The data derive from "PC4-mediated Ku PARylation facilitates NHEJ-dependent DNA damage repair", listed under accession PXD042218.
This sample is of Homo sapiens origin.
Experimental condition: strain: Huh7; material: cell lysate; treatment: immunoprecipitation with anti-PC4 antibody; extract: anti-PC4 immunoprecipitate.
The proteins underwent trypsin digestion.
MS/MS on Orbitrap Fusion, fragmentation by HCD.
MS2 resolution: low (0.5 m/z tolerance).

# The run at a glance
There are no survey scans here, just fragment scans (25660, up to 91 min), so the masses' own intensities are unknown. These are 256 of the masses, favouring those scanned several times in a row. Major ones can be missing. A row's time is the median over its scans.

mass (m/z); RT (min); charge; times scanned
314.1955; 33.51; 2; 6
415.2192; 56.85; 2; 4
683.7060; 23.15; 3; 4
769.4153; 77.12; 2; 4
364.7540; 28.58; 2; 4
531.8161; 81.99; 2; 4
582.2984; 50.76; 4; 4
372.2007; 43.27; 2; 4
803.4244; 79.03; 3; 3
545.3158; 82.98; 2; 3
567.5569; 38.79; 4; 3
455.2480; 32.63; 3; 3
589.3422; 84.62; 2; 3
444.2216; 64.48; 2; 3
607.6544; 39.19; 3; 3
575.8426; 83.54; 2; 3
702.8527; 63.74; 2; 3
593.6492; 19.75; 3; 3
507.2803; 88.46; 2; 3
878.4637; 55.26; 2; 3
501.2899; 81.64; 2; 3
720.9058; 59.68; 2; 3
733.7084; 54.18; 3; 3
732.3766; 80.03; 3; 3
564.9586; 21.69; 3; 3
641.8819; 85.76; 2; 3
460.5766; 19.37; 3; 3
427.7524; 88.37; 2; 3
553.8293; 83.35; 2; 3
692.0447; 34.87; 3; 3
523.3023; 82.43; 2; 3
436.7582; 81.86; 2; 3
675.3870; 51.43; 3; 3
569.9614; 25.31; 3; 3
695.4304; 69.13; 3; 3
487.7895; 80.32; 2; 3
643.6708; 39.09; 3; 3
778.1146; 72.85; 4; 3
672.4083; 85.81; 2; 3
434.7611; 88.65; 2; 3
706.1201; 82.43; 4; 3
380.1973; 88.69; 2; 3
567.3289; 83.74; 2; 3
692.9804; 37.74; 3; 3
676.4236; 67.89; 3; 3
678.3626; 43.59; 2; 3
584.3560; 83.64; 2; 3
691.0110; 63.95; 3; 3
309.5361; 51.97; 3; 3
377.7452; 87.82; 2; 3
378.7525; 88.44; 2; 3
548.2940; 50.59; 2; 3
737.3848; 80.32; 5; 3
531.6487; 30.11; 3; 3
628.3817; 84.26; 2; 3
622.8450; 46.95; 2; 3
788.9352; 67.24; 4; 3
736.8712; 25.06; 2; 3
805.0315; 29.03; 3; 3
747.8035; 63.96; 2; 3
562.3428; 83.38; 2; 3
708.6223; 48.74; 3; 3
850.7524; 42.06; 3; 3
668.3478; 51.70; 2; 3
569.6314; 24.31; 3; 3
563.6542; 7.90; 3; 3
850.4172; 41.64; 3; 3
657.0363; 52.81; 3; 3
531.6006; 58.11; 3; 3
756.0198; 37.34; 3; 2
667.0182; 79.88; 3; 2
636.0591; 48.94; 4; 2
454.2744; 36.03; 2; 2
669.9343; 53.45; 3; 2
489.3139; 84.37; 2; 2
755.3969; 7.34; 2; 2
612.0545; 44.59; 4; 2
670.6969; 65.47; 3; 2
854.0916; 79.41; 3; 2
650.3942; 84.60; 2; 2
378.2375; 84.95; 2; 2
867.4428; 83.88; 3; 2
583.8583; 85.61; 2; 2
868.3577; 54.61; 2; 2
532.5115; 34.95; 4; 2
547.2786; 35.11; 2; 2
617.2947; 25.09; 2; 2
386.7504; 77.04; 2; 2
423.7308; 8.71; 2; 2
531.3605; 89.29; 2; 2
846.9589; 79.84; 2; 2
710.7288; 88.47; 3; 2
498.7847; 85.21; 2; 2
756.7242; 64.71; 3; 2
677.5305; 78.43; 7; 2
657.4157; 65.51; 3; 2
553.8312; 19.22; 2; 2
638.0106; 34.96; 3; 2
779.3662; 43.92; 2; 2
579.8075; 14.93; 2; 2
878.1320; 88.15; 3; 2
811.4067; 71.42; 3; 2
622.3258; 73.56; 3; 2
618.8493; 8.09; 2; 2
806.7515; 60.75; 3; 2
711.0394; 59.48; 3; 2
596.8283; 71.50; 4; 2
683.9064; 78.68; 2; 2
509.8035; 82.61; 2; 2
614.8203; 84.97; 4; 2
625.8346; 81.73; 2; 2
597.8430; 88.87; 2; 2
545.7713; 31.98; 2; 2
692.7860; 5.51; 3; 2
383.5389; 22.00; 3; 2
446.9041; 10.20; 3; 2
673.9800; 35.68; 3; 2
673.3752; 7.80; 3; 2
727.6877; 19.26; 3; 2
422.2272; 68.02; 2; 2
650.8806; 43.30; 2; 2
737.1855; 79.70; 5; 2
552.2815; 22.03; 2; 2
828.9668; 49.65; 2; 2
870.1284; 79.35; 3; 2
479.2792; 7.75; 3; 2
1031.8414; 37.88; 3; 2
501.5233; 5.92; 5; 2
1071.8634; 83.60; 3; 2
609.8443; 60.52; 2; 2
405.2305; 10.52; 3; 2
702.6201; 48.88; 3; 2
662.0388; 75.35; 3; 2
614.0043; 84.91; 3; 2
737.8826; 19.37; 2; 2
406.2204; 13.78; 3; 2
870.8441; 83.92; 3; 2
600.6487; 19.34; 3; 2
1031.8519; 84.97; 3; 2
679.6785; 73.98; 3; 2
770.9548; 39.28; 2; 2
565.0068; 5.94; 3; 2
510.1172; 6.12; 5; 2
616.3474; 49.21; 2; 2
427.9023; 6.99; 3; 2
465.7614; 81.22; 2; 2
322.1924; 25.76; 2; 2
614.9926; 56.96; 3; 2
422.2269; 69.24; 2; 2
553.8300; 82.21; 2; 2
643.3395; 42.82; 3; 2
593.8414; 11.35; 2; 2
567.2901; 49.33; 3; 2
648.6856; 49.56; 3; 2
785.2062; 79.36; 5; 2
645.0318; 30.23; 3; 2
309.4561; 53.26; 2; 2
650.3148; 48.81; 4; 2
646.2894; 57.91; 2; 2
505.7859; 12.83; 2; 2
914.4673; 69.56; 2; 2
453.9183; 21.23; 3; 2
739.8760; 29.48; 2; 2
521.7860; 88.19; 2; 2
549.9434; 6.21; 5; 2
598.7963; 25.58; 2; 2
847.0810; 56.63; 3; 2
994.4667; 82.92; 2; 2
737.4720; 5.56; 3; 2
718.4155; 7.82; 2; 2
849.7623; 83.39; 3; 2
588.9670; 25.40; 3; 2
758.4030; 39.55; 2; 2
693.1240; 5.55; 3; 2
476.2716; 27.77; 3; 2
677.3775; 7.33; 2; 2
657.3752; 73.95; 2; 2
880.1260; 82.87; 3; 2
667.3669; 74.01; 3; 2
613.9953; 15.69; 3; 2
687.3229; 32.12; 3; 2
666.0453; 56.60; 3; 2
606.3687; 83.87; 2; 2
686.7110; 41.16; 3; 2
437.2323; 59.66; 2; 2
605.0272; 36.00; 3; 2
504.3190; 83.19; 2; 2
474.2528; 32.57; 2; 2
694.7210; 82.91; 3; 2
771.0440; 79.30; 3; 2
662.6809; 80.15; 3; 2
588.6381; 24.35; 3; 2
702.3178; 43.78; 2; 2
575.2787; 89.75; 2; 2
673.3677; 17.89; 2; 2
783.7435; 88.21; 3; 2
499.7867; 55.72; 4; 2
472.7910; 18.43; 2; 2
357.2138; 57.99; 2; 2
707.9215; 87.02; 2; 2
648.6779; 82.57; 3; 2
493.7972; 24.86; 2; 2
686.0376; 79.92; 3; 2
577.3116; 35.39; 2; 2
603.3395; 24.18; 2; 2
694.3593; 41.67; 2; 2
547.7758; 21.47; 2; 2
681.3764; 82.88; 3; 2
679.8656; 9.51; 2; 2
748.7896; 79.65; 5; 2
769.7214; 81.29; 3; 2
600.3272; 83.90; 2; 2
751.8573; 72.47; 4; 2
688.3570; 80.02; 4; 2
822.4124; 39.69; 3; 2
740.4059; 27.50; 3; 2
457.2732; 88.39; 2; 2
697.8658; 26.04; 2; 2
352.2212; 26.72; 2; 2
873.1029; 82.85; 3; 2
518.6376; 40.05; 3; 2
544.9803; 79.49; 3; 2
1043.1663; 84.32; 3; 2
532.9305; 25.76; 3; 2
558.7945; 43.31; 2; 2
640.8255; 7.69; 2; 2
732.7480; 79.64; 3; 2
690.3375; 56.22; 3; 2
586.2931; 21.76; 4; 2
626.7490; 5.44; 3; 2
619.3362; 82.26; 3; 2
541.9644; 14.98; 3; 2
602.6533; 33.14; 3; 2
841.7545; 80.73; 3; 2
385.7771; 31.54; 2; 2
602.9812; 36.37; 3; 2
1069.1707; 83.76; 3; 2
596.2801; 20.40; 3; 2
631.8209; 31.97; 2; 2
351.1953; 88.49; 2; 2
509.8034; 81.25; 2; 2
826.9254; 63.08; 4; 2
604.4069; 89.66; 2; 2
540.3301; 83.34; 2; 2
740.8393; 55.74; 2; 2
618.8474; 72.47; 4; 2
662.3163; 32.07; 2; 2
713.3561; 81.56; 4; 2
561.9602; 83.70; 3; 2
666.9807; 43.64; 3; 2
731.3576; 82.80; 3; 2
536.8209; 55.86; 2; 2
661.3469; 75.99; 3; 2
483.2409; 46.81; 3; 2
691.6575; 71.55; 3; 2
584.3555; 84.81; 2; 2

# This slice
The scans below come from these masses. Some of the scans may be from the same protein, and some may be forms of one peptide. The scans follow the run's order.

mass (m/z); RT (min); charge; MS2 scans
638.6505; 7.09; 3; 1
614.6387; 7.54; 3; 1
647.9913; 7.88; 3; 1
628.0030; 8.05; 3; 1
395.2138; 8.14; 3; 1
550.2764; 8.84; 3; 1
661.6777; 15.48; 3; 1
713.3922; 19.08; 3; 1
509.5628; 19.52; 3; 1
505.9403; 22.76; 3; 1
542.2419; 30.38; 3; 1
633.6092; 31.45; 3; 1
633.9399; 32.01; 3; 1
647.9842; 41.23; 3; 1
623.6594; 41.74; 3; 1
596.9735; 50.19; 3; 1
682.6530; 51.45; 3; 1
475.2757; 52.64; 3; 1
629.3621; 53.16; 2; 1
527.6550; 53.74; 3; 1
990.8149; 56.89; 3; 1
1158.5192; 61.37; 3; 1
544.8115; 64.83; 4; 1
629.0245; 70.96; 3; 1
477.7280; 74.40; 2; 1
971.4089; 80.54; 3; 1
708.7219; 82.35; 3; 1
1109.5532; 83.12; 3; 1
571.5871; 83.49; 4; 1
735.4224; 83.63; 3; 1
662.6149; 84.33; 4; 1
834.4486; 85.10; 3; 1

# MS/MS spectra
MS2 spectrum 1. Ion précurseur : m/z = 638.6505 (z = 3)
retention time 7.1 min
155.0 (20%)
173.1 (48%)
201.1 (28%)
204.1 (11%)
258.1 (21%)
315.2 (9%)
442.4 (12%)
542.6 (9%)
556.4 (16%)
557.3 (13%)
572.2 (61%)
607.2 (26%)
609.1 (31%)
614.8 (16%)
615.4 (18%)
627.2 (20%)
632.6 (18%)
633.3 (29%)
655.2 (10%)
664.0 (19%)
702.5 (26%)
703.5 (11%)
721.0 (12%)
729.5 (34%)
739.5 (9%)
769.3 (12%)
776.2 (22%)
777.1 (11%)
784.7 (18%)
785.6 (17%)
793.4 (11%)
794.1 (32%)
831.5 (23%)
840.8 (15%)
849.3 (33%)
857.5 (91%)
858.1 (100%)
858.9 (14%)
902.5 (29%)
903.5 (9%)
Potential peptides:
#1 AEGAQNQGKKAEGAQNQGK - 99%
Ion assignments: y2+ 204.1, y7+ 702.5, y8+ 831.5, y9+ 902.5, y14++ 729.5, y15++ 793.4, y17++ 857.5, y17+++ 572.2, y18+++ 615.4, b2+ 201.1, b3+ 258.1, b11++ 542.6, b12++ 607.2, y3-NH3+ 315.2, y5-H2O+ 556.4, b8-NH3+ 739.5, a2+ 173.1, y7+ 13C 703.5, y9+ 13C 903.5

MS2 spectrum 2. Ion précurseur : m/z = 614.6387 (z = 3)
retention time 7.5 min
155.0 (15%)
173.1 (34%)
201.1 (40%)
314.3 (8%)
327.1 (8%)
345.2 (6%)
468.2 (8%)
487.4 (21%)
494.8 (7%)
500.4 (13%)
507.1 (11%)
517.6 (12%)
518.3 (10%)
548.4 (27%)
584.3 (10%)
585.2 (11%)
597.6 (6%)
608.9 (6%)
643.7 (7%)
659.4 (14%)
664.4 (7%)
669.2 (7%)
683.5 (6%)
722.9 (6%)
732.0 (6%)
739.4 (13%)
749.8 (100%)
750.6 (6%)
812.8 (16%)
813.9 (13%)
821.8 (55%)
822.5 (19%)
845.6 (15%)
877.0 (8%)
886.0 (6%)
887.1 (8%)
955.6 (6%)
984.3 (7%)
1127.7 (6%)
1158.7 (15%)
Potential peptides:
#1 AEGSPNQGKKADAAANQGK - 99%
Ion assignments: y5+ 517.6, y7+ 659.4, y9+ 845.6, y10++ 487.4, y12+ 1158.7, y15++ 749.8, y17++ 821.8, y17+++ 548.4, y18++ 886.0, b2+ 201.1, b4+ 345.2, y3-H2O+ 314.3, y10-H2O+ 955.6, y17-H2O++ 812.8, y18-H2O++ 877.0, y18-H2O+++ 585.2, b4-H2O+ 327.1, a2+ 173.1, y5-NH3+ or y15+++ 500.4, prec-H2O+++ 608.9

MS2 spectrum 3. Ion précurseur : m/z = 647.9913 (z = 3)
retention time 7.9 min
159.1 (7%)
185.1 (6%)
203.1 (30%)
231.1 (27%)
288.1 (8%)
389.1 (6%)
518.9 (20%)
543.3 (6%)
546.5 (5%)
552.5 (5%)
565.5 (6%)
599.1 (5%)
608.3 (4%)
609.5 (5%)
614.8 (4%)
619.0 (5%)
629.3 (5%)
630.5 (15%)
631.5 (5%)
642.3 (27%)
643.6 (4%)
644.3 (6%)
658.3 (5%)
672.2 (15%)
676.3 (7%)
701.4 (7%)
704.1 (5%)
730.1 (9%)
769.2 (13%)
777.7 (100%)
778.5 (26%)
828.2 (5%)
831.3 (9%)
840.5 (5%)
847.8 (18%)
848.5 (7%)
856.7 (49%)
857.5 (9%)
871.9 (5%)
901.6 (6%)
Potential peptides:
#1 TEGTPNQGKKAEGTPNQGK - 99%
Ion assignments: y5+ 543.3, y6+ 644.3, y7+ 701.4, y9+ 901.6, y13++ 672.2, y15++ 777.7, y15+++ 518.9, y17++ 856.7, b2+ 231.1, b3+ 288.1, b4+ 389.1, y17-H2O++ 847.8, a2+ 203.1, prec-H2O+++ 642.3

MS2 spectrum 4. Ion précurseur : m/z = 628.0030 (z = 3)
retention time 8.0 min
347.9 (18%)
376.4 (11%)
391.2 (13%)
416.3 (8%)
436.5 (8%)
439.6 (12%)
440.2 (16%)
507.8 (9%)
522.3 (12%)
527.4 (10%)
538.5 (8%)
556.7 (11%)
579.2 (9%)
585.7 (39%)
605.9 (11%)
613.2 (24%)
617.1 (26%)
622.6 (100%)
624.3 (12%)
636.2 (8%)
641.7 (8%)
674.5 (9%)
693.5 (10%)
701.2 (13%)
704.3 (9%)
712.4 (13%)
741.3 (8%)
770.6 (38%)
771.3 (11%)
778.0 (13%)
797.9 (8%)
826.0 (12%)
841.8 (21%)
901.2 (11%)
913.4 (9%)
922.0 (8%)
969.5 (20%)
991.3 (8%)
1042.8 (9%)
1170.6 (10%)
Potential peptides:
#1 RPSVGSQSNQAGQGKRPK - 90%
Ion assignments: y7+ 770.6, y9+ 969.5, y11+ 1170.6, y13++ 693.5, b4+ 440.2, b7+ 712.4, b9+ 913.4, b11++ 556.7, y11+++ or b8-H2O++ 391.2

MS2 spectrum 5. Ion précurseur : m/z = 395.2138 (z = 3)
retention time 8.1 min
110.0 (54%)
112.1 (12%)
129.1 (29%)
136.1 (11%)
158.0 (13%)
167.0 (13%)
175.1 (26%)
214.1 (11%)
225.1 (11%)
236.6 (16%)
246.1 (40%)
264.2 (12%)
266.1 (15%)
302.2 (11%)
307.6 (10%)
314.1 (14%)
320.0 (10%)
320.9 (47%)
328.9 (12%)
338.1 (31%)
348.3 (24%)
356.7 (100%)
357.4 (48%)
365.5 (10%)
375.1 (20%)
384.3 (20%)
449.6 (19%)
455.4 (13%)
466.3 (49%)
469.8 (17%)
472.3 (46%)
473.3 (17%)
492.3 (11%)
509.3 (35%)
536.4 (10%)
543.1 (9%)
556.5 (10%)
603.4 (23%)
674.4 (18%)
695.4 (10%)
Potential peptides:
#1 RRGVGADPEAR - 99%
Ion assignments: y1+ 175.1, y2+ 246.1, y3+ 375.1, y4+ 472.3, y4++ 236.6, b7++ 356.7, b9++ 469.8, a1+ 129.1, y4+ 13C 473.3

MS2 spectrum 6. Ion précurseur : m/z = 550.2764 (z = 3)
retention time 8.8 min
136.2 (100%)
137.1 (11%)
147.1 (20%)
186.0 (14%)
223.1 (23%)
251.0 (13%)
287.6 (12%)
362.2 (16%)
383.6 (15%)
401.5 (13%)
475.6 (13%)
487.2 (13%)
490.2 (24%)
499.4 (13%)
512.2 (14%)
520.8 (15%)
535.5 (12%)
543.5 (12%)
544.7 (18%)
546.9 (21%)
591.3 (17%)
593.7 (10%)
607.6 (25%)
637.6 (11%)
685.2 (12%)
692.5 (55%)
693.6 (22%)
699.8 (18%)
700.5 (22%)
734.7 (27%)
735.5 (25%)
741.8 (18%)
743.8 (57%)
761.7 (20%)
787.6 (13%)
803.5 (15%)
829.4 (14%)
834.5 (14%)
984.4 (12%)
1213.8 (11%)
Potential peptides:
#1 YSGKTEYQTTKTNK - 99%
Ion assignments: y1+ 147.1, y3+ 362.2, y4+ 490.2, y5+ 591.3, y6+ 692.5, y10++ 607.6, y12++ 699.8, y13++ 743.8, b2+ 251.0, b7+ 829.4, b9-H2O++ 520.8, a2+ 223.1, Y immonium 136.2, y6+ 13C 693.6

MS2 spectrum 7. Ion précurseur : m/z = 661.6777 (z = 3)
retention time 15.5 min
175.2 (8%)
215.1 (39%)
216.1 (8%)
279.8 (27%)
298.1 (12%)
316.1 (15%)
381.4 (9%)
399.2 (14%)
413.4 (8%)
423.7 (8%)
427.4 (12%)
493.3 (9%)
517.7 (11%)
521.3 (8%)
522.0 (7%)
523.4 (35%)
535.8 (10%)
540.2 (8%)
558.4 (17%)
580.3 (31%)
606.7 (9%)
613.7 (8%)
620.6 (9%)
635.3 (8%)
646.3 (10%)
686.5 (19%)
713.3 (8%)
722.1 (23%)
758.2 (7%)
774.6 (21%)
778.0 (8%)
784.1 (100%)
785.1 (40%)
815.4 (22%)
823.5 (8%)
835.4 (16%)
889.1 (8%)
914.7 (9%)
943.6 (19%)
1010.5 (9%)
Potential peptides:
#1 VDTTPNQGKKVEGAPTQGR - 99%
Ion assignments: y1+ 175.2, y5+ 558.4, y5++ 279.8, y7+ 686.5, y8+ 815.4, y9+ 914.7, y10++ 522.0, y15++ 784.1, y15+++ 523.4, b2+ 215.1, b3+ 316.1, b14++ 713.3, b3-H2O+ 298.1, b4-H2O+ 399.2

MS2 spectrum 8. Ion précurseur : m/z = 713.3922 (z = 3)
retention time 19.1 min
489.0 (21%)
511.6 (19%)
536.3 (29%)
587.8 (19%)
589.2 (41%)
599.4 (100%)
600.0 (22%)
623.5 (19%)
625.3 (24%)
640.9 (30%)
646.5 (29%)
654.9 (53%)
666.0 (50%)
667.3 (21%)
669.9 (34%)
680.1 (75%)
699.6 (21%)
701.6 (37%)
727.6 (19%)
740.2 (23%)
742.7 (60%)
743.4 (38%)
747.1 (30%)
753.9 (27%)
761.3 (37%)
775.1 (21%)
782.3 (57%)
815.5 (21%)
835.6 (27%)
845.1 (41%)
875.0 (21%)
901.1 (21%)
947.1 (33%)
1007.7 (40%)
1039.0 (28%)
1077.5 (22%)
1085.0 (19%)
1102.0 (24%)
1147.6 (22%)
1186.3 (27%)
Potential peptides: no reliable match

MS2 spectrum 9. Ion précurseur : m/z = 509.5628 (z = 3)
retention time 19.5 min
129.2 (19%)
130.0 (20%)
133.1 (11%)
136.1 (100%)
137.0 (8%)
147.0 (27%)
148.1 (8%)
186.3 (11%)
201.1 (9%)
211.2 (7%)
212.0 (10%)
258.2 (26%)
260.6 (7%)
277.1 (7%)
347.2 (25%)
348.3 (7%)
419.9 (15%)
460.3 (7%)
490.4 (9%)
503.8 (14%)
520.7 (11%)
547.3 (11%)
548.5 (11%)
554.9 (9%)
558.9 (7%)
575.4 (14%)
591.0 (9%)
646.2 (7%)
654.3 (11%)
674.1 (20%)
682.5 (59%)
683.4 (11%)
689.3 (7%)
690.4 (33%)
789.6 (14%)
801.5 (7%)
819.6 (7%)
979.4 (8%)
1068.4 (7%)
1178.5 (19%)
Potential peptides:
#1 YGKAQC(+57.02)EDDLAEK - 99%
Ion assignments: y1+ 147.0, y3+ 347.2, y4+ 460.3, y5+ 575.4, y6+ 690.4, y7+ 819.6, y8+ 979.4, y8++ 490.4, y10+ 1178.5, y12++ 682.5, b10++ 591.0, y1-H2O+ 129.2, y2-H2O+ 258.2, y7-H2O+ 801.5, prec-H2O+++ 503.8, Y immonium 136.1

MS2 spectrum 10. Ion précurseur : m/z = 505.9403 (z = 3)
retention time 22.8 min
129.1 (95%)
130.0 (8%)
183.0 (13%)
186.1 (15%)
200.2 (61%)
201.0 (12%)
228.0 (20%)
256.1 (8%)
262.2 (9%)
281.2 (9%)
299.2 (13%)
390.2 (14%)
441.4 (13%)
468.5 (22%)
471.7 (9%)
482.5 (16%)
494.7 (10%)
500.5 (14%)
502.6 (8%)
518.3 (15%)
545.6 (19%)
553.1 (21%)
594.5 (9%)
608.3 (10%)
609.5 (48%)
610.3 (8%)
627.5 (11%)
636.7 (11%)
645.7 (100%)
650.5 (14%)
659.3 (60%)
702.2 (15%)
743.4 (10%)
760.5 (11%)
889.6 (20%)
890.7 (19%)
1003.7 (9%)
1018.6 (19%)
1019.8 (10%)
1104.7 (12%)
Potential peptides:
#1 AKVGAAEEELQKSR - 99%
Ion assignments: y2+ 262.2, y3+ 390.2, y4+ 518.3, y6+ 760.5, y7+ 889.6, y8+ 1018.6, y9++ 545.6, y11++ 609.5, y12++ 659.3, y13+++ 482.5, b2+ 200.2, b3+ 299.2, y6-NH3+ 743.4, b2-NH3+ 183.0, b3-H2O+ 281.2, y8+ 13C 1019.8

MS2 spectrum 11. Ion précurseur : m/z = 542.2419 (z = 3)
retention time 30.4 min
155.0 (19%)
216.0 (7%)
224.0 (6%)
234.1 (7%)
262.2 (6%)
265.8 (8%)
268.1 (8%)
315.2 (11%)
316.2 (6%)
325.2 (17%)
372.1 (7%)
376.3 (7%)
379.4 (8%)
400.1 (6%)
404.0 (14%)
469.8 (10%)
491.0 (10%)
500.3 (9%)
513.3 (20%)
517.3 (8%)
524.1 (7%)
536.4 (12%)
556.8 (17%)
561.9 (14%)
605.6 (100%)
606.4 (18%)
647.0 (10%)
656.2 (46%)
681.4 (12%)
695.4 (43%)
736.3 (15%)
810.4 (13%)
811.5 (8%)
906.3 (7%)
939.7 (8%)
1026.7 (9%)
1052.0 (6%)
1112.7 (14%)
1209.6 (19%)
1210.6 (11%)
Potential peptides:
#1 GPC(+57.02)TPSSKDC(+57.02)GVGFR - 99%
Ion assignments: y3+ 379.4, y5++ 268.1, y6+ 695.4, y7+ 810.4, y8++ 469.8, y10+ 1112.7, y10++ 556.8, y11+ 1209.6, y11++ 605.6, y11+++ 404.0, y12++ 656.2, y13++ 736.3, y13+++ 491.0, b2+ 155.0, b3+ 315.2, y12-H2O++ 647.0, b5+ or y9++ 513.3, y5-H2O+ or y14-H2O+++ 517.3, prec-H2O+++ 536.4, y7+ 13C 811.5, y11+ 13C 1210.6

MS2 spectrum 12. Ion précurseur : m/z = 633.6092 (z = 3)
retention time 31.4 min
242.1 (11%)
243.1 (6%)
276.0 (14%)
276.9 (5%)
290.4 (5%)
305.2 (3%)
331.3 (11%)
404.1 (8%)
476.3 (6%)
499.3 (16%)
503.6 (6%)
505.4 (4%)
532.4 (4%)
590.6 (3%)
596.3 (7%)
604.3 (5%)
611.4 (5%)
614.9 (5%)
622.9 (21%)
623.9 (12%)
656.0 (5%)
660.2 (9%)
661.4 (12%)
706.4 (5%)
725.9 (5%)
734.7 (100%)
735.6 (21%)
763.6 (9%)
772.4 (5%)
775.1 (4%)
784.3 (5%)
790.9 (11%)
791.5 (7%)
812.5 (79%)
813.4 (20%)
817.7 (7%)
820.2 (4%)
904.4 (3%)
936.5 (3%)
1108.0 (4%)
Potential peptides:
#1 DC(+57.02)GVGFREGTC(+57.02)GAQTQR - 99%
Ion assignments: y3+ 404.1, y6+ 660.2, y7+ 820.2, y13++ 734.7, y15++ 812.5, b2+ 276.0

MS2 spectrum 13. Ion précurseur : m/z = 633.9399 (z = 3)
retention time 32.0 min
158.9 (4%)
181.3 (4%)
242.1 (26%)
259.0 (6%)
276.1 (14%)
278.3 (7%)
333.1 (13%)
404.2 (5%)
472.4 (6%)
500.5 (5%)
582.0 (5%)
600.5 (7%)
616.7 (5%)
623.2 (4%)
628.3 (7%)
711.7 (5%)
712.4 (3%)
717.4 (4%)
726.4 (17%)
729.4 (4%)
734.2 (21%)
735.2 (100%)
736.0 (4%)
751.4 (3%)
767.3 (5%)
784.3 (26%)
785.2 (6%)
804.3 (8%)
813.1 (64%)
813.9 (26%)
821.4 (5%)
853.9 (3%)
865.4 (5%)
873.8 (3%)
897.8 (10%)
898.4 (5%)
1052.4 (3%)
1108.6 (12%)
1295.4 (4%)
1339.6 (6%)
Potential peptides:
#1 DC(+57.02)GVGFREGTC(+57.02)GAQ(+0.98)TQR - 80%
#2 DC(+57.02)GVGFREGTC(+57.02)GAQTQ(+0.98)R - 5%
Too few site-determining ions to place the modification firmly.
Ion assignments under the best match: y7+ 821.4, y10+ 1108.6, y13++ 735.2, y14++ 784.3, y15++ 813.1, b2+ 276.1, b3+ 333.1, y7-NH3+ or y15-H2O++ 804.3, prec-H2O+++ 628.3

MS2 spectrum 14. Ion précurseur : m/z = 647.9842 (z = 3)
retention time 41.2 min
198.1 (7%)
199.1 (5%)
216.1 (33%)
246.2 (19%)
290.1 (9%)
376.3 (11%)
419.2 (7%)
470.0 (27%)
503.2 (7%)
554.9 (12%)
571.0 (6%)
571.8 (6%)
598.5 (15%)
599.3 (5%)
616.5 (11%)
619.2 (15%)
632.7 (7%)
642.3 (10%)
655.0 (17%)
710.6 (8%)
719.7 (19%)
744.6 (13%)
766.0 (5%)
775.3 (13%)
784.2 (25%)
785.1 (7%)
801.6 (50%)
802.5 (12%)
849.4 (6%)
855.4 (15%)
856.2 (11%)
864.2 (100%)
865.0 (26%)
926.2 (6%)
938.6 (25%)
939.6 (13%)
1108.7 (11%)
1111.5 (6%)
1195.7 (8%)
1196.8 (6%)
Potential peptides:
#1 SKC(+57.02)EELSGLHGQLQEAR - 99%
Ion assignments: y2+ 246.2, y5+ 616.5, y6+ 744.6, y7+ 801.6, y8+ 938.6, y8++ 470.0, y10+ 1108.7, y10++ 554.9, y11+ 1195.7, y13++ 719.7, y14++ 784.2, y15++ 864.2, y16+++ 619.2, b2+ 216.1, b3+ 376.3, y13-H2O++ 710.6, b2-H2O+ 198.1, y11++ or y5-H2O+ 598.5, y12++ or b12-H2O++ 655.0, prec-H2O+++ 642.3, y7+ 13C 802.5, y8+ 13C 939.6, y11+ 13C 1196.8

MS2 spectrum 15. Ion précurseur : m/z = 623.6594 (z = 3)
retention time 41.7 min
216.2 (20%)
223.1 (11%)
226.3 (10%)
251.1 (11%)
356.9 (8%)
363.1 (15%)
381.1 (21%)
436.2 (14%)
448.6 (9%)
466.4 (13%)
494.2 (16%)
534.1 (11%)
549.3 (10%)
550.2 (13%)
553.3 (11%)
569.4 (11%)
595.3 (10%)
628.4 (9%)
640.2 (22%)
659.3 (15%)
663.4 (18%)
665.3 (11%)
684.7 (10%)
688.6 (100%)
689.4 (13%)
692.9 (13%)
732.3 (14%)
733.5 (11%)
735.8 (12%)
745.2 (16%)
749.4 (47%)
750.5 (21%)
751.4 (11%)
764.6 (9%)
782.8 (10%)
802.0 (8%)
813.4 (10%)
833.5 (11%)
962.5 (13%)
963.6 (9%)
Potential peptides:
#1 AATHIPAAGDSKSIITC(+57.02)R - 90%
Ion assignments: y3+ 436.2, y4+ 549.3, y6+ 749.4, y12++ 640.2, y13++ 688.6, y14++ 745.2, y15++ 813.4, b4+ 381.1, b5+ 494.2, y6-NH3+ 732.3, b4-H2O+ 363.1, a3+ 216.2, b13-H2O++ or y11-H2O++ 595.3, y6+ 13C 750.5

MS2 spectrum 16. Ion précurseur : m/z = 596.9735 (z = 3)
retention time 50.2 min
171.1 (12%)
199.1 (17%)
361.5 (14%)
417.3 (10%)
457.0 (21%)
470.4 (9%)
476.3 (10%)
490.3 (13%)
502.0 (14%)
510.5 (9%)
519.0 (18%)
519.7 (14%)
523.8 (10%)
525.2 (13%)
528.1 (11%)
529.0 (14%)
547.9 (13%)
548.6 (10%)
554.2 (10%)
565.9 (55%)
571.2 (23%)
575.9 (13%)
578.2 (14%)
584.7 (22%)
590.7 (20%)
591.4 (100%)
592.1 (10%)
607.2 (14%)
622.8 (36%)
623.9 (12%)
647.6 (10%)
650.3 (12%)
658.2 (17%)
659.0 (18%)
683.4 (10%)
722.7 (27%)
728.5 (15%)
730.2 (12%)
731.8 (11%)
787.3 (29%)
Potential peptides:
#1 ESEEALQKRLDEVSR - 99%
Ion assignments: y4+ 490.3, y8++ 502.0, y9++ 565.9, y10++ 622.8, y11++ 658.2, y12++ 722.7, y13+++ 525.2, y14+++ 554.2, b7+ 787.3, b11++ 650.3, b2-H2O+ 199.1, prec-H2O+++ 591.4

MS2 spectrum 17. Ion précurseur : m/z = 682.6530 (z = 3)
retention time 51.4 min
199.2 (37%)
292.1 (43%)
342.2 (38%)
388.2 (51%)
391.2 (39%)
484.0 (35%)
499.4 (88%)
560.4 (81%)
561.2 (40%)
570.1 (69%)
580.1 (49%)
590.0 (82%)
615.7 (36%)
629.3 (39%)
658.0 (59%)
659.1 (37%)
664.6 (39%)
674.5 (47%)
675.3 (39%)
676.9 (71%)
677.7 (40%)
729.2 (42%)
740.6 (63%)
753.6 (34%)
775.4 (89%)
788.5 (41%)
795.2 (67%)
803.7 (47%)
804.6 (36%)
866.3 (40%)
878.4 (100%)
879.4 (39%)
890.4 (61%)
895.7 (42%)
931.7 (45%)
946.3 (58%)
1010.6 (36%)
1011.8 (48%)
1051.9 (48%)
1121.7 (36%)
Potential peptides:
#1 YKFENWGAC(+57.02)DGGTGTKVR - 99%
Ion assignments: y5+ 560.4, y8+ 775.4, y9+ 890.4, y11+ 1121.7, y12++ 590.0, b2+ 292.1, b11++ 664.6, prec-H2O+++ 676.9

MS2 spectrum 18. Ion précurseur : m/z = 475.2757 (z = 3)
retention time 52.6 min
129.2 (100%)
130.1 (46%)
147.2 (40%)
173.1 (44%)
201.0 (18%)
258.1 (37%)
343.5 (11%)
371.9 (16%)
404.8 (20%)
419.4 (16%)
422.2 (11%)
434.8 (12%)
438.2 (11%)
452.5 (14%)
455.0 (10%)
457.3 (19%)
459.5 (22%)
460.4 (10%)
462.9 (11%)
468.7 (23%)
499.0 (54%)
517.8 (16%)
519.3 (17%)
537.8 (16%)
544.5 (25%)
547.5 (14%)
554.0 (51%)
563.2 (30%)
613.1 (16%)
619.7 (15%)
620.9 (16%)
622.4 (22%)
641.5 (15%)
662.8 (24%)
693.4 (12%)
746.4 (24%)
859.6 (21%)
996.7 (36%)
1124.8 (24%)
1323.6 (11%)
Potential peptides:
#1 VTVKHLEEIVEK - 99%
Ion assignments: y1+ 147.2, y6+ 746.4, y7+ 859.6, y8+ 996.7, y8++ 499.0, y9+ 1124.8, y9++ 563.2, y11++ 662.8, b2+ 201.0, b8++ 468.7, y1-H2O+ 129.2, y9-H2O++ 554.0, b5-H2O+ 547.5, a2+ 173.1

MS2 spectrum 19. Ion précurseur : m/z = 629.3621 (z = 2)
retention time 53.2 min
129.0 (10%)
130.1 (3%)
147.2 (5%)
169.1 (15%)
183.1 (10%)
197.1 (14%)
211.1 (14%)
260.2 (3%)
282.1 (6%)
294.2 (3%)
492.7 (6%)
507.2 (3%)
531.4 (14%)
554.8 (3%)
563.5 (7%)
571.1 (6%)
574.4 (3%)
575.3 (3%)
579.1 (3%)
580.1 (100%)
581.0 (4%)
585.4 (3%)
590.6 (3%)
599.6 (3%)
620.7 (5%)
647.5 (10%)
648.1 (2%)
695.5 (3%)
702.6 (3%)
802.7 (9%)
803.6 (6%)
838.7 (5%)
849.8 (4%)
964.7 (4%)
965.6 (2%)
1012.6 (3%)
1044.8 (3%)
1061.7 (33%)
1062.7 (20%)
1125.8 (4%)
Potential peptides:
#1 VPPDFKSNILK - 99%
Ion assignments: y1+ 147.2, y2+ 260.2, y5+ 574.4, y6+ 702.6, y8+ 964.7, y9+ 1061.7, y9++ 531.4, y10++ 580.1, b2+ 197.1, b3+ 294.2, y1-H2O+ 129.0, y9-NH3+ 1044.8, a2+ 169.1, y8+ 13C 965.6, y9+ 13C 1062.7

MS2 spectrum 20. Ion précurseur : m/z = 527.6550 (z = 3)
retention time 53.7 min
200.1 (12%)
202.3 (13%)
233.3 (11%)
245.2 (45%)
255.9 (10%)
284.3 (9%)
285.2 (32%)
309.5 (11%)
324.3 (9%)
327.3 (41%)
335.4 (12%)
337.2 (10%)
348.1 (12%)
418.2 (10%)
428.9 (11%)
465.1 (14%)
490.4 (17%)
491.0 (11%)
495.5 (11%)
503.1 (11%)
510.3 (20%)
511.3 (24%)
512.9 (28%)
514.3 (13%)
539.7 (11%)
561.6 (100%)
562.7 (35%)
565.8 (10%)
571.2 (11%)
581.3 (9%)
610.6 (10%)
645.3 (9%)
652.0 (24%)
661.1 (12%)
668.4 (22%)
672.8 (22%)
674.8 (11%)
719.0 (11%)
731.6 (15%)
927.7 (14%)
Potential peptides:
#1 LFAKPPPVIKVESR - 98%
Ion assignments: y4+ 490.4, y6+ 731.6, y8+ 927.7, y9++ 512.9, y10++ 561.6, a2+ 233.3

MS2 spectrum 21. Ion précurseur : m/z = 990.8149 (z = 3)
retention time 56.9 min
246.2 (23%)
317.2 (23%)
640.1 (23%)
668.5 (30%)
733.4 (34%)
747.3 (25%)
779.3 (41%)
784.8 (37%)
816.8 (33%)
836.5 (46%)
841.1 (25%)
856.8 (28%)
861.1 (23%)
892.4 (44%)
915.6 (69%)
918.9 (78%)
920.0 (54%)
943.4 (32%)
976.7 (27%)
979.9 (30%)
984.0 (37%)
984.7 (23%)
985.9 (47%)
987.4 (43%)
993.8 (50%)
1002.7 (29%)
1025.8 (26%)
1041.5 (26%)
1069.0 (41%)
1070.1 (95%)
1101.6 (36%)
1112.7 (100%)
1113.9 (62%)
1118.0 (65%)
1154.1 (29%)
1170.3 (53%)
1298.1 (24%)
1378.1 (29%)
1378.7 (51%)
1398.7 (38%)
Relative to scan 14, this peptide measures about 1028.49 Da heavier. Moved by the same mass, divided by the ion's charge: scan 14's y8++ to 984.0 (y17++ here), y10++ to 1069.0 (y19++ here), y14++ to 1298.1 (y23++ here), y15++ to 1378.1 (y24++ here).
Potential peptides:
#1 SKC(+57.02)EELSGLHGQLQEARAENSQLTER - 90%
Ion assignments: y6+ 733.4, y16++ 915.6, y17++ 984.0, y19++ 1069.0, y20++ 1112.7, y23++ 1298.1, y24++ 1378.1, b6+ 747.3, b14++ 784.8, b25++ 1398.7, b9-NH3+ 987.4, b21-H2O++ 1154.1

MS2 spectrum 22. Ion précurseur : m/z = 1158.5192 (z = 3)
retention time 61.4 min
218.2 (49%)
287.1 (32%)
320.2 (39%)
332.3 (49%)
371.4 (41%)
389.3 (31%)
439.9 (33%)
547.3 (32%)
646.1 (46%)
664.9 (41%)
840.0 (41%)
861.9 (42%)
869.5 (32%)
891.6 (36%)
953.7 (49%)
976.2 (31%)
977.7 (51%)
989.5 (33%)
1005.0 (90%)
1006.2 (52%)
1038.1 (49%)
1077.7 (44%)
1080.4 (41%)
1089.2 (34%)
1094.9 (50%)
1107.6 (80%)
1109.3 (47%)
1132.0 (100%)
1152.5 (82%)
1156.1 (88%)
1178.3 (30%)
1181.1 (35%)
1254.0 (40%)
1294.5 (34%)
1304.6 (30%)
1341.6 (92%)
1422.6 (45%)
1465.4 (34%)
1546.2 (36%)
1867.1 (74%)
Potential peptides:
#1 SSPIC(+57.02)STTGDDKLC(+57.02)ADSAC(+57.02)QQNTVTSSGDLVAK - 90%
Ion assignments: y2+ 218.2, y11+ 1077.7, y16++ 840.0, y24+++ 861.9, b9+ 891.6, y28++ or b28++ 1465.4, prec-H2O+++ 1152.5

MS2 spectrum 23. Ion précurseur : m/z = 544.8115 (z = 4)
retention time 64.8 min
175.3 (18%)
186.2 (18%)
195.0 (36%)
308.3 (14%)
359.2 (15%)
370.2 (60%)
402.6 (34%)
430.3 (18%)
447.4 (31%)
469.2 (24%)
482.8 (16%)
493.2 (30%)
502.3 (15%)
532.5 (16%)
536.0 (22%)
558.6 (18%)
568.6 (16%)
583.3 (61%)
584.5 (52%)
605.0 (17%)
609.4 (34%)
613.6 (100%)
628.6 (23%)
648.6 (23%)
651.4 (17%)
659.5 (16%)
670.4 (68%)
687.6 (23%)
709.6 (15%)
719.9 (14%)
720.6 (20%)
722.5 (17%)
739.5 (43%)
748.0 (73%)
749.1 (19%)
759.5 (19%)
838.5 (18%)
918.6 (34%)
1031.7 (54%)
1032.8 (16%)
Potential peptides:
#1 RVNVNVGVLGHIDSGKTALAR - 99%
Ion assignments: y1+ 175.3, y3+ 359.2, y4+ 430.3, y6+ 659.5, y8++ 402.6, y9+ 918.6, y10+ 1031.7, y12++ 613.6, y13+++ 447.4, y14++ 719.9, y15++ 748.0, b3+ 370.2, b4+ 469.2, b7+ 739.5, b8+ 838.5, b13++ 687.6, b15++ 759.5, b5+ or b17+++ 583.3, y10+ 13C 1032.8

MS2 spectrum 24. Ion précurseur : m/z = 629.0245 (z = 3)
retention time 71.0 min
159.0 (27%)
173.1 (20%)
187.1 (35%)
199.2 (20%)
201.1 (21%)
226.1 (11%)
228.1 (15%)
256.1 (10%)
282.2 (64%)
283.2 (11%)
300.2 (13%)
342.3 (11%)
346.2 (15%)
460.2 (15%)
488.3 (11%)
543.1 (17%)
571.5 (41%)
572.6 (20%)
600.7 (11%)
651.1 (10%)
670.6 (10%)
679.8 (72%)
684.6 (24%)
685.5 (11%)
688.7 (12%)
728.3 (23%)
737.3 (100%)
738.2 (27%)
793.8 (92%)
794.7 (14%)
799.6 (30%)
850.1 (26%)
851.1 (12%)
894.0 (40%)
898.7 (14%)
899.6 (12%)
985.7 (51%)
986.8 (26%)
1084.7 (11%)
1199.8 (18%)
Potential peptides:
#1 VSLLDGTDVSVDLPKKAK - 99%
Ion assignments: y3+ 346.2, y5+ 571.5, y6+ 684.6, y7+ 799.6, y8+ 898.7, y9+ 985.7, y10+ 1084.7, y10++ 543.1, y11+ 1199.8, y11++ 600.7, y12++ 651.1, y13++ 679.8, y14++ 737.3, y15++ 793.8, y16++ 850.1, b2+ 187.1, b3+ 300.2, y13-H2O++ 670.6, y5+ 13C 572.6, y6+ 13C 685.5, y9+ 13C 986.8

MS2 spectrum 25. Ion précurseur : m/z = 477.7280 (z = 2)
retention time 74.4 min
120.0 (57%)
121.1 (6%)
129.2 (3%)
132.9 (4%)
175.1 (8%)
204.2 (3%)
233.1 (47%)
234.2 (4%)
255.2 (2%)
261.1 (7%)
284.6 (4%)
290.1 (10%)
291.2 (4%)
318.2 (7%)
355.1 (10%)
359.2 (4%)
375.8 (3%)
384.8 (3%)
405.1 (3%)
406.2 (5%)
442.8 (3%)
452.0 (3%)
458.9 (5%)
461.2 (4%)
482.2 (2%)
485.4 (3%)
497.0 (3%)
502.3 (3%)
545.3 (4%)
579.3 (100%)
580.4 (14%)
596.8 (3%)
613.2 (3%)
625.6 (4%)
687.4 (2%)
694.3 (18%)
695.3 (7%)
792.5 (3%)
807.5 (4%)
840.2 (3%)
Potential peptides:
#1 FIDPFC(+57.02)R - 98%
Ion assignments: y1+ 175.1, y3+ 482.2, y4+ 579.3, y4++ 290.1, y5+ 694.3, y6+ 807.5, b2+ 261.1, y2-NH3+ 318.2, a2+ 233.1, y4+ 13C 580.4, y5+ 13C 695.3

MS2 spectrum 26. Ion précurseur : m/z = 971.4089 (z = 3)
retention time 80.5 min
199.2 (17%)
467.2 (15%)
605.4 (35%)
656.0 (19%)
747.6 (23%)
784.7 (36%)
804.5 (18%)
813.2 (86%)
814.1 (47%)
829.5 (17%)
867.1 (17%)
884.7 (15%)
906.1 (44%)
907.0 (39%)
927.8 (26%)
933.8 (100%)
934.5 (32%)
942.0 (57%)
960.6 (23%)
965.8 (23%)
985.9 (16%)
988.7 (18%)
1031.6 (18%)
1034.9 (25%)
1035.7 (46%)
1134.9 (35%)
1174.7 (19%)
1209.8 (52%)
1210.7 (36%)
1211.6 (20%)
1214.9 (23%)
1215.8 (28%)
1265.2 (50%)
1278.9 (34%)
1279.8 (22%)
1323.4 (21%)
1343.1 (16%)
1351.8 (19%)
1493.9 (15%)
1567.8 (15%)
Compared with scan 11, the neutral mass is about 1287.50 Da heavier. Recurring here: scan 11's y11+, y11++ and y12++.
Potential peptides:
#1 GGPGSEC(+57.02)AEWAWGPC(+57.02)TPSSKDC(+57.02)GVGFR - 90%
Ion assignments: y11+ 1209.8, y11++ 605.4, y12++ 656.0, y14+ 1567.8, y14++ 784.7, y15++ 813.2, y16++ 906.1, y18++ 1034.9, y20++ 1134.9, y21++ 1214.9, y22++ 1278.9, y25+++ 933.8, b10+ 1031.6, b6-H2O+ 467.2, prec-H2O+++ 965.8, y11+ 13C 1210.7

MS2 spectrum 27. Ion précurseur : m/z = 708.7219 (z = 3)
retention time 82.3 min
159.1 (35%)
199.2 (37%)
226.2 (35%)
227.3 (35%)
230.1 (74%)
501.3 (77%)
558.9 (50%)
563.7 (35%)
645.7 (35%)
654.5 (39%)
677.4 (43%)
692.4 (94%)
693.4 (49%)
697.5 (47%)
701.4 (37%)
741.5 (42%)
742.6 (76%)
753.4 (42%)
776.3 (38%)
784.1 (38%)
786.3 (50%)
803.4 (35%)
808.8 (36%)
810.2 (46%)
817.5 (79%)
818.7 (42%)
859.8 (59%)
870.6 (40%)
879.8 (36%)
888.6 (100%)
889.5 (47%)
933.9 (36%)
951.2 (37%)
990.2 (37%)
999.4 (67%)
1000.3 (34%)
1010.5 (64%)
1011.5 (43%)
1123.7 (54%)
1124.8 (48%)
Potential peptides:
#1 (-17.03)-QTITKWPGDILAYKEHLK - 90%
Ion assignments: y5+ 654.5, y6+ 817.5, y7+ 888.6, y12++ 692.4, b6+ 741.5, b9+ 1010.5, b10+ 1123.7, W immonium 159.1, y6+ 13C 818.7, y7+ 13C 889.5, b9+ 13C 1011.5, b10+ 13C 1124.8

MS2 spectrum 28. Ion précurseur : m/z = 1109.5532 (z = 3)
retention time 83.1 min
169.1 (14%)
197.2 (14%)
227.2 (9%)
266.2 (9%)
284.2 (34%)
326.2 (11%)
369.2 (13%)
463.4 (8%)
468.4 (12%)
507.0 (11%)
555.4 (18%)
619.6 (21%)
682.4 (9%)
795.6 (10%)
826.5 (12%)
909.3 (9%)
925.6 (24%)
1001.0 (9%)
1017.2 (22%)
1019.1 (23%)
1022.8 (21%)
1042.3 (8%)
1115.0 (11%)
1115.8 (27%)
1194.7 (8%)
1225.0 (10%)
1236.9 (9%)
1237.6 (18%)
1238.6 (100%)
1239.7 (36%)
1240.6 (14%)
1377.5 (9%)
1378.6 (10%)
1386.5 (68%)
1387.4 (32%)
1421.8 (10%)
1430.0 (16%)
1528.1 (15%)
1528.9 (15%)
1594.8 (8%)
Potential peptides:
#1 SALPVSPSISSAPVPVEIENLPQ(+0.98)SPGTDQHDR as its M+1 isotope - 75%
Ion assignments: y8+ 925.6, y8++ 463.4, y9++ 507.0, y11+ 1238.6, y14+ 1594.8, y18++ 1017.2, y20++ 1115.0, y23++ 1237.6, y27++ 1430.0, y29++ 1528.1, y29+++ 1019.1, b4+ 369.2, b5+ 468.4, b13+ 1194.7, y4+ or b6+ 555.4, b28-H2O++ or y26-H2O++ 1377.5, y26++ or b28++ 1386.5, y11+ 13C 1239.7

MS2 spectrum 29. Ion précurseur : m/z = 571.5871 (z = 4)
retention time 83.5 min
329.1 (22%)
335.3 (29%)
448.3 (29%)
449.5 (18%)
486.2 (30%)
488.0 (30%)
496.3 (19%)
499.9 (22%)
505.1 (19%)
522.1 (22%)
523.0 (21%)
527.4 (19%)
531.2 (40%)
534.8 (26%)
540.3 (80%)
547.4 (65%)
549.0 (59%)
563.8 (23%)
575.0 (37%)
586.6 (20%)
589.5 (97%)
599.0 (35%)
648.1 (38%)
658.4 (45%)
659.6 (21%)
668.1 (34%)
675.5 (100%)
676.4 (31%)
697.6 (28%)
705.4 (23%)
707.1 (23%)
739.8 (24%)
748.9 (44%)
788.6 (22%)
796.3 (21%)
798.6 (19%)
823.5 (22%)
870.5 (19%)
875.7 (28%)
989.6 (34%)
Potential peptides:
#1 KVAKVEPAVSSVVNSIQVLTSK - 90%
Ion assignments: y3+ 335.3, y4+ 448.3, y5+ 547.4, y6+ 675.5, y7+ 788.6, y8+ 875.7, y9+ 989.6, b8+ 823.5, b11++ 549.0, b13++ 648.1, b14++ 705.4, b15++ 748.9, b12-H2O++ 589.5, y6+ 13C 676.4

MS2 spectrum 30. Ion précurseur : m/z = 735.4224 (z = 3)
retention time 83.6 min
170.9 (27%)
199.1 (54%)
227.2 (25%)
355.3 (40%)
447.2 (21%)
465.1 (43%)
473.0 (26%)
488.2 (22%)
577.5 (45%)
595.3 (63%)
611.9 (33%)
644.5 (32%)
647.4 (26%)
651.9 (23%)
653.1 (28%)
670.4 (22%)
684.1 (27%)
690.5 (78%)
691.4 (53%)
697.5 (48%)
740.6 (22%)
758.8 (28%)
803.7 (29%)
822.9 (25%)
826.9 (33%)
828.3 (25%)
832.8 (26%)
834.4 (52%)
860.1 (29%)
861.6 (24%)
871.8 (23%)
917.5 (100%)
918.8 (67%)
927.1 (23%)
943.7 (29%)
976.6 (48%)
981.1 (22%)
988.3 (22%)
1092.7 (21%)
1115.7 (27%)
Potential peptides:
#1 ILQLLKHENVVNLIEIC(+57.02)R - 99%
Ion assignments: y4+ 577.5, y5+ 690.5, y7+ 917.5, y9+ 1115.7, b2+ 227.2, b3+ 355.3, b10++ 595.3, b11++ 644.5, y14-H2O++ 860.1, y13-H2O++ or y6+ 803.7

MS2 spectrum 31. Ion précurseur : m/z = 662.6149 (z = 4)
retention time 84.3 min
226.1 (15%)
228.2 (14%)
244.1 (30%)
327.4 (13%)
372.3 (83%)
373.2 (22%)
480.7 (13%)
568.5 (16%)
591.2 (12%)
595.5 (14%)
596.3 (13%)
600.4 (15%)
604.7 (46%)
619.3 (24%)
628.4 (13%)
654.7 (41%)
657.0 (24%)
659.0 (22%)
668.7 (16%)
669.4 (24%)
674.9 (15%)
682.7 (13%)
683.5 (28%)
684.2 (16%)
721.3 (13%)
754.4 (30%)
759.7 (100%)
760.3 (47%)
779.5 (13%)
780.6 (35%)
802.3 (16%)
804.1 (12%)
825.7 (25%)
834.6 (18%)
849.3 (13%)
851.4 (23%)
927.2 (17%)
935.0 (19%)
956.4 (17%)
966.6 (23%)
Potential peptides:
#1 ALRLNLVGEKLQWFQNHLDPQK - 99%
Ion assignments: y3+ 372.3, y5+ 600.4, y7+ 851.4, b5+ 568.5, b7+ 780.6, b9+ 966.6, b12++ 668.7, b16++ 956.4, b19+++ 759.7, b11-H2O++ 595.5, b11++ or y14+++ 604.7, y11++ or b18+++ 721.3, y3+ 13C 373.2

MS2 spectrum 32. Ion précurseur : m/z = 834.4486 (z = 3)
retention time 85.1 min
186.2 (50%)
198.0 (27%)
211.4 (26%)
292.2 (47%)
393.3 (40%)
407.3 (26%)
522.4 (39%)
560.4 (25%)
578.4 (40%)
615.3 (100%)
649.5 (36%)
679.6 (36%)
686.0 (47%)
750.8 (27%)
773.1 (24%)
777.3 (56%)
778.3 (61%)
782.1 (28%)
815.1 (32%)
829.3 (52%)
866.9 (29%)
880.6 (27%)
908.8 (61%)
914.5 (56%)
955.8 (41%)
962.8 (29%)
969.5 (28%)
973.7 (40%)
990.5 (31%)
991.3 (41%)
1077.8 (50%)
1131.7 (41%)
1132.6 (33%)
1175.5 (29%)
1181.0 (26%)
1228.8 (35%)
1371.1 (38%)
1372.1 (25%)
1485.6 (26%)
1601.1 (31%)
Potential peptides:
#1 NAYKTPLLDDPVFIHPSSVLFK - 90%
Ion assignments: y3+ 407.3, y8+ 914.5, y12+ 1371.1, y12++ 686.0, y14+ 1601.1, y17++ 962.8, y20+++ 773.1, b2+ 186.2, b5+ 578.4, b10+ 1131.7, b11+ 1228.8, b11++ 615.3, b5-H2O+ 560.4, b10+ 13C 1132.6, y12+ 13C 1372.1

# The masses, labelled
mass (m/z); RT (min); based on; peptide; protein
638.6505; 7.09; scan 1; AEGAQNQGKKAEGAQNQGK; RRBP1
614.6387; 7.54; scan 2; AEGSPNQGKKADAAANQGK; RRBP1
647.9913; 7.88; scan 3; TEGTPNQGKKAEGTPNQGK; RRBP1
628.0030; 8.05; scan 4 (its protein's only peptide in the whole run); RPSVGSQSNQAGQGKRPK; PHF8 (rests on one peptide)
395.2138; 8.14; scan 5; RRGVGADPEAR; RRP1
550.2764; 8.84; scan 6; YSGKTEYQTTKTNK; EPB41L5
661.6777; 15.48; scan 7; VDTTPNQGKKVEGAPTQGR; RRBP1
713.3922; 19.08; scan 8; unlabelled; -
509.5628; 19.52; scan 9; YGKAQC(+57.02)EDDLAEK; ASPH
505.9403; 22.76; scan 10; AKVGAAEEELQKSR; RRBP1
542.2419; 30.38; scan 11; GPC(+57.02)TPSSKDC(+57.02)GVGFR; MDK
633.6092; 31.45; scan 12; DC(+57.02)GVGFREGTC(+57.02)GAQTQR; MDK
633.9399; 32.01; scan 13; DC(+57.02)GVGFREGTC(+57.02)GAQ(+0.98)TQR (site uncertain); MDK
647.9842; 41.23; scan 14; SKC(+57.02)EELSGLHGQLQEAR; RRBP1
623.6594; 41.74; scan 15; AATHIPAAGDSKSIITC(+57.02)R; EPB41L5
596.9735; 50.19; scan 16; ESEEALQKRLDEVSR; RRBP1
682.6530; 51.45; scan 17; YKFENWGAC(+57.02)DGGTGTKVR; MDK
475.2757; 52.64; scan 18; VTVKHLEEIVEK; RRBP1
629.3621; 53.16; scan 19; VPPDFKSNILK; EPB41L5
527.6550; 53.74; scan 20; LFAKPPPVIKVESR; DHX37
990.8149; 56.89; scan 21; SKC(+57.02)EELSGLHGQLQEARAENSQLTER; RRBP1
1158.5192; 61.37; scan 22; SSPIC(+57.02)STTGDDKLC(+57.02)ADSAC(+57.02)QQNTVTSSGDLVAK; AKAP13
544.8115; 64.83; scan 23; RVNVNVGVLGHIDSGKTALAR; EEFSEC
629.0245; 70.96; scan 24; VSLLDGTDVSVDLPKKAK; EPB41L5
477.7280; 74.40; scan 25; FIDPFC(+57.02)R; RRP1
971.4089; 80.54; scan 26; GGPGSEC(+57.02)AEWAWGPC(+57.02)TPSSKDC(+57.02)GVGFR; MDK
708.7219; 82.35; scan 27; (-17.03)-QTITKWPGDILAYKEHLK; ABCF2
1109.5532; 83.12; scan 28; SALPVSPSISSAPVPVEIENLPQ(+0.98)SPGTDQHDR as its M+1 isotope (uncertain); EPB41L5, if the peptide is right
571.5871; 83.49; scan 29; KVAKVEPAVSSVVNSIQVLTSK; RRBP1
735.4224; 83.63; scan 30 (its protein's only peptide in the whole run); ILQLLKHENVVNLIEIC(+57.02)R; CDK9 (rests on one peptide)
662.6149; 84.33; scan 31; ALRLNLVGEKLQWFQNHLDPQK; TMA16
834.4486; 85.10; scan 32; NAYKTPLLDDPVFIHPSSVLFK; DHX37

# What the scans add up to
- Scans 1, 2, 3, 7, 10, 14, 16, 18, 21 and 29: 10 peptides of Ribosome-binding protein 1 (RRBP1, Q9P2E9). These scans cover residues 145-166, 232-250, 272-290, 332-350, 580-598, 875-889, 931-956 and 1158-1183 of its 1410 residues.
- Scans 5 and 25: 2 peptides of Ribosomal RNA processing protein 1 homolog A (RRP1, P56182). These scans cover residues 193-199 and 393-403 of its 461 residues.
- Scans 6, 15, 19 and 24: 4 peptides of Band 4.1-like protein 5 (EPB41L5, Q9HCM4). These scans cover residues 29-64, 347-360 and 558-568 of its 733 residues. Scan 28 may belong here too.
- Scans 11, 12, 13, 17 and 26: 4 peptides of Midkine (MDK, P21741). These scans cover residues 31-67 and 86-103 of its 143 residues.
- Scans 20 and 32: 2 peptides of Probable ATP-dependent RNA helicase DHX37 (DHX37, Q8IY37). These scans cover residues 422-435 and 953-974 of its 1157 residues.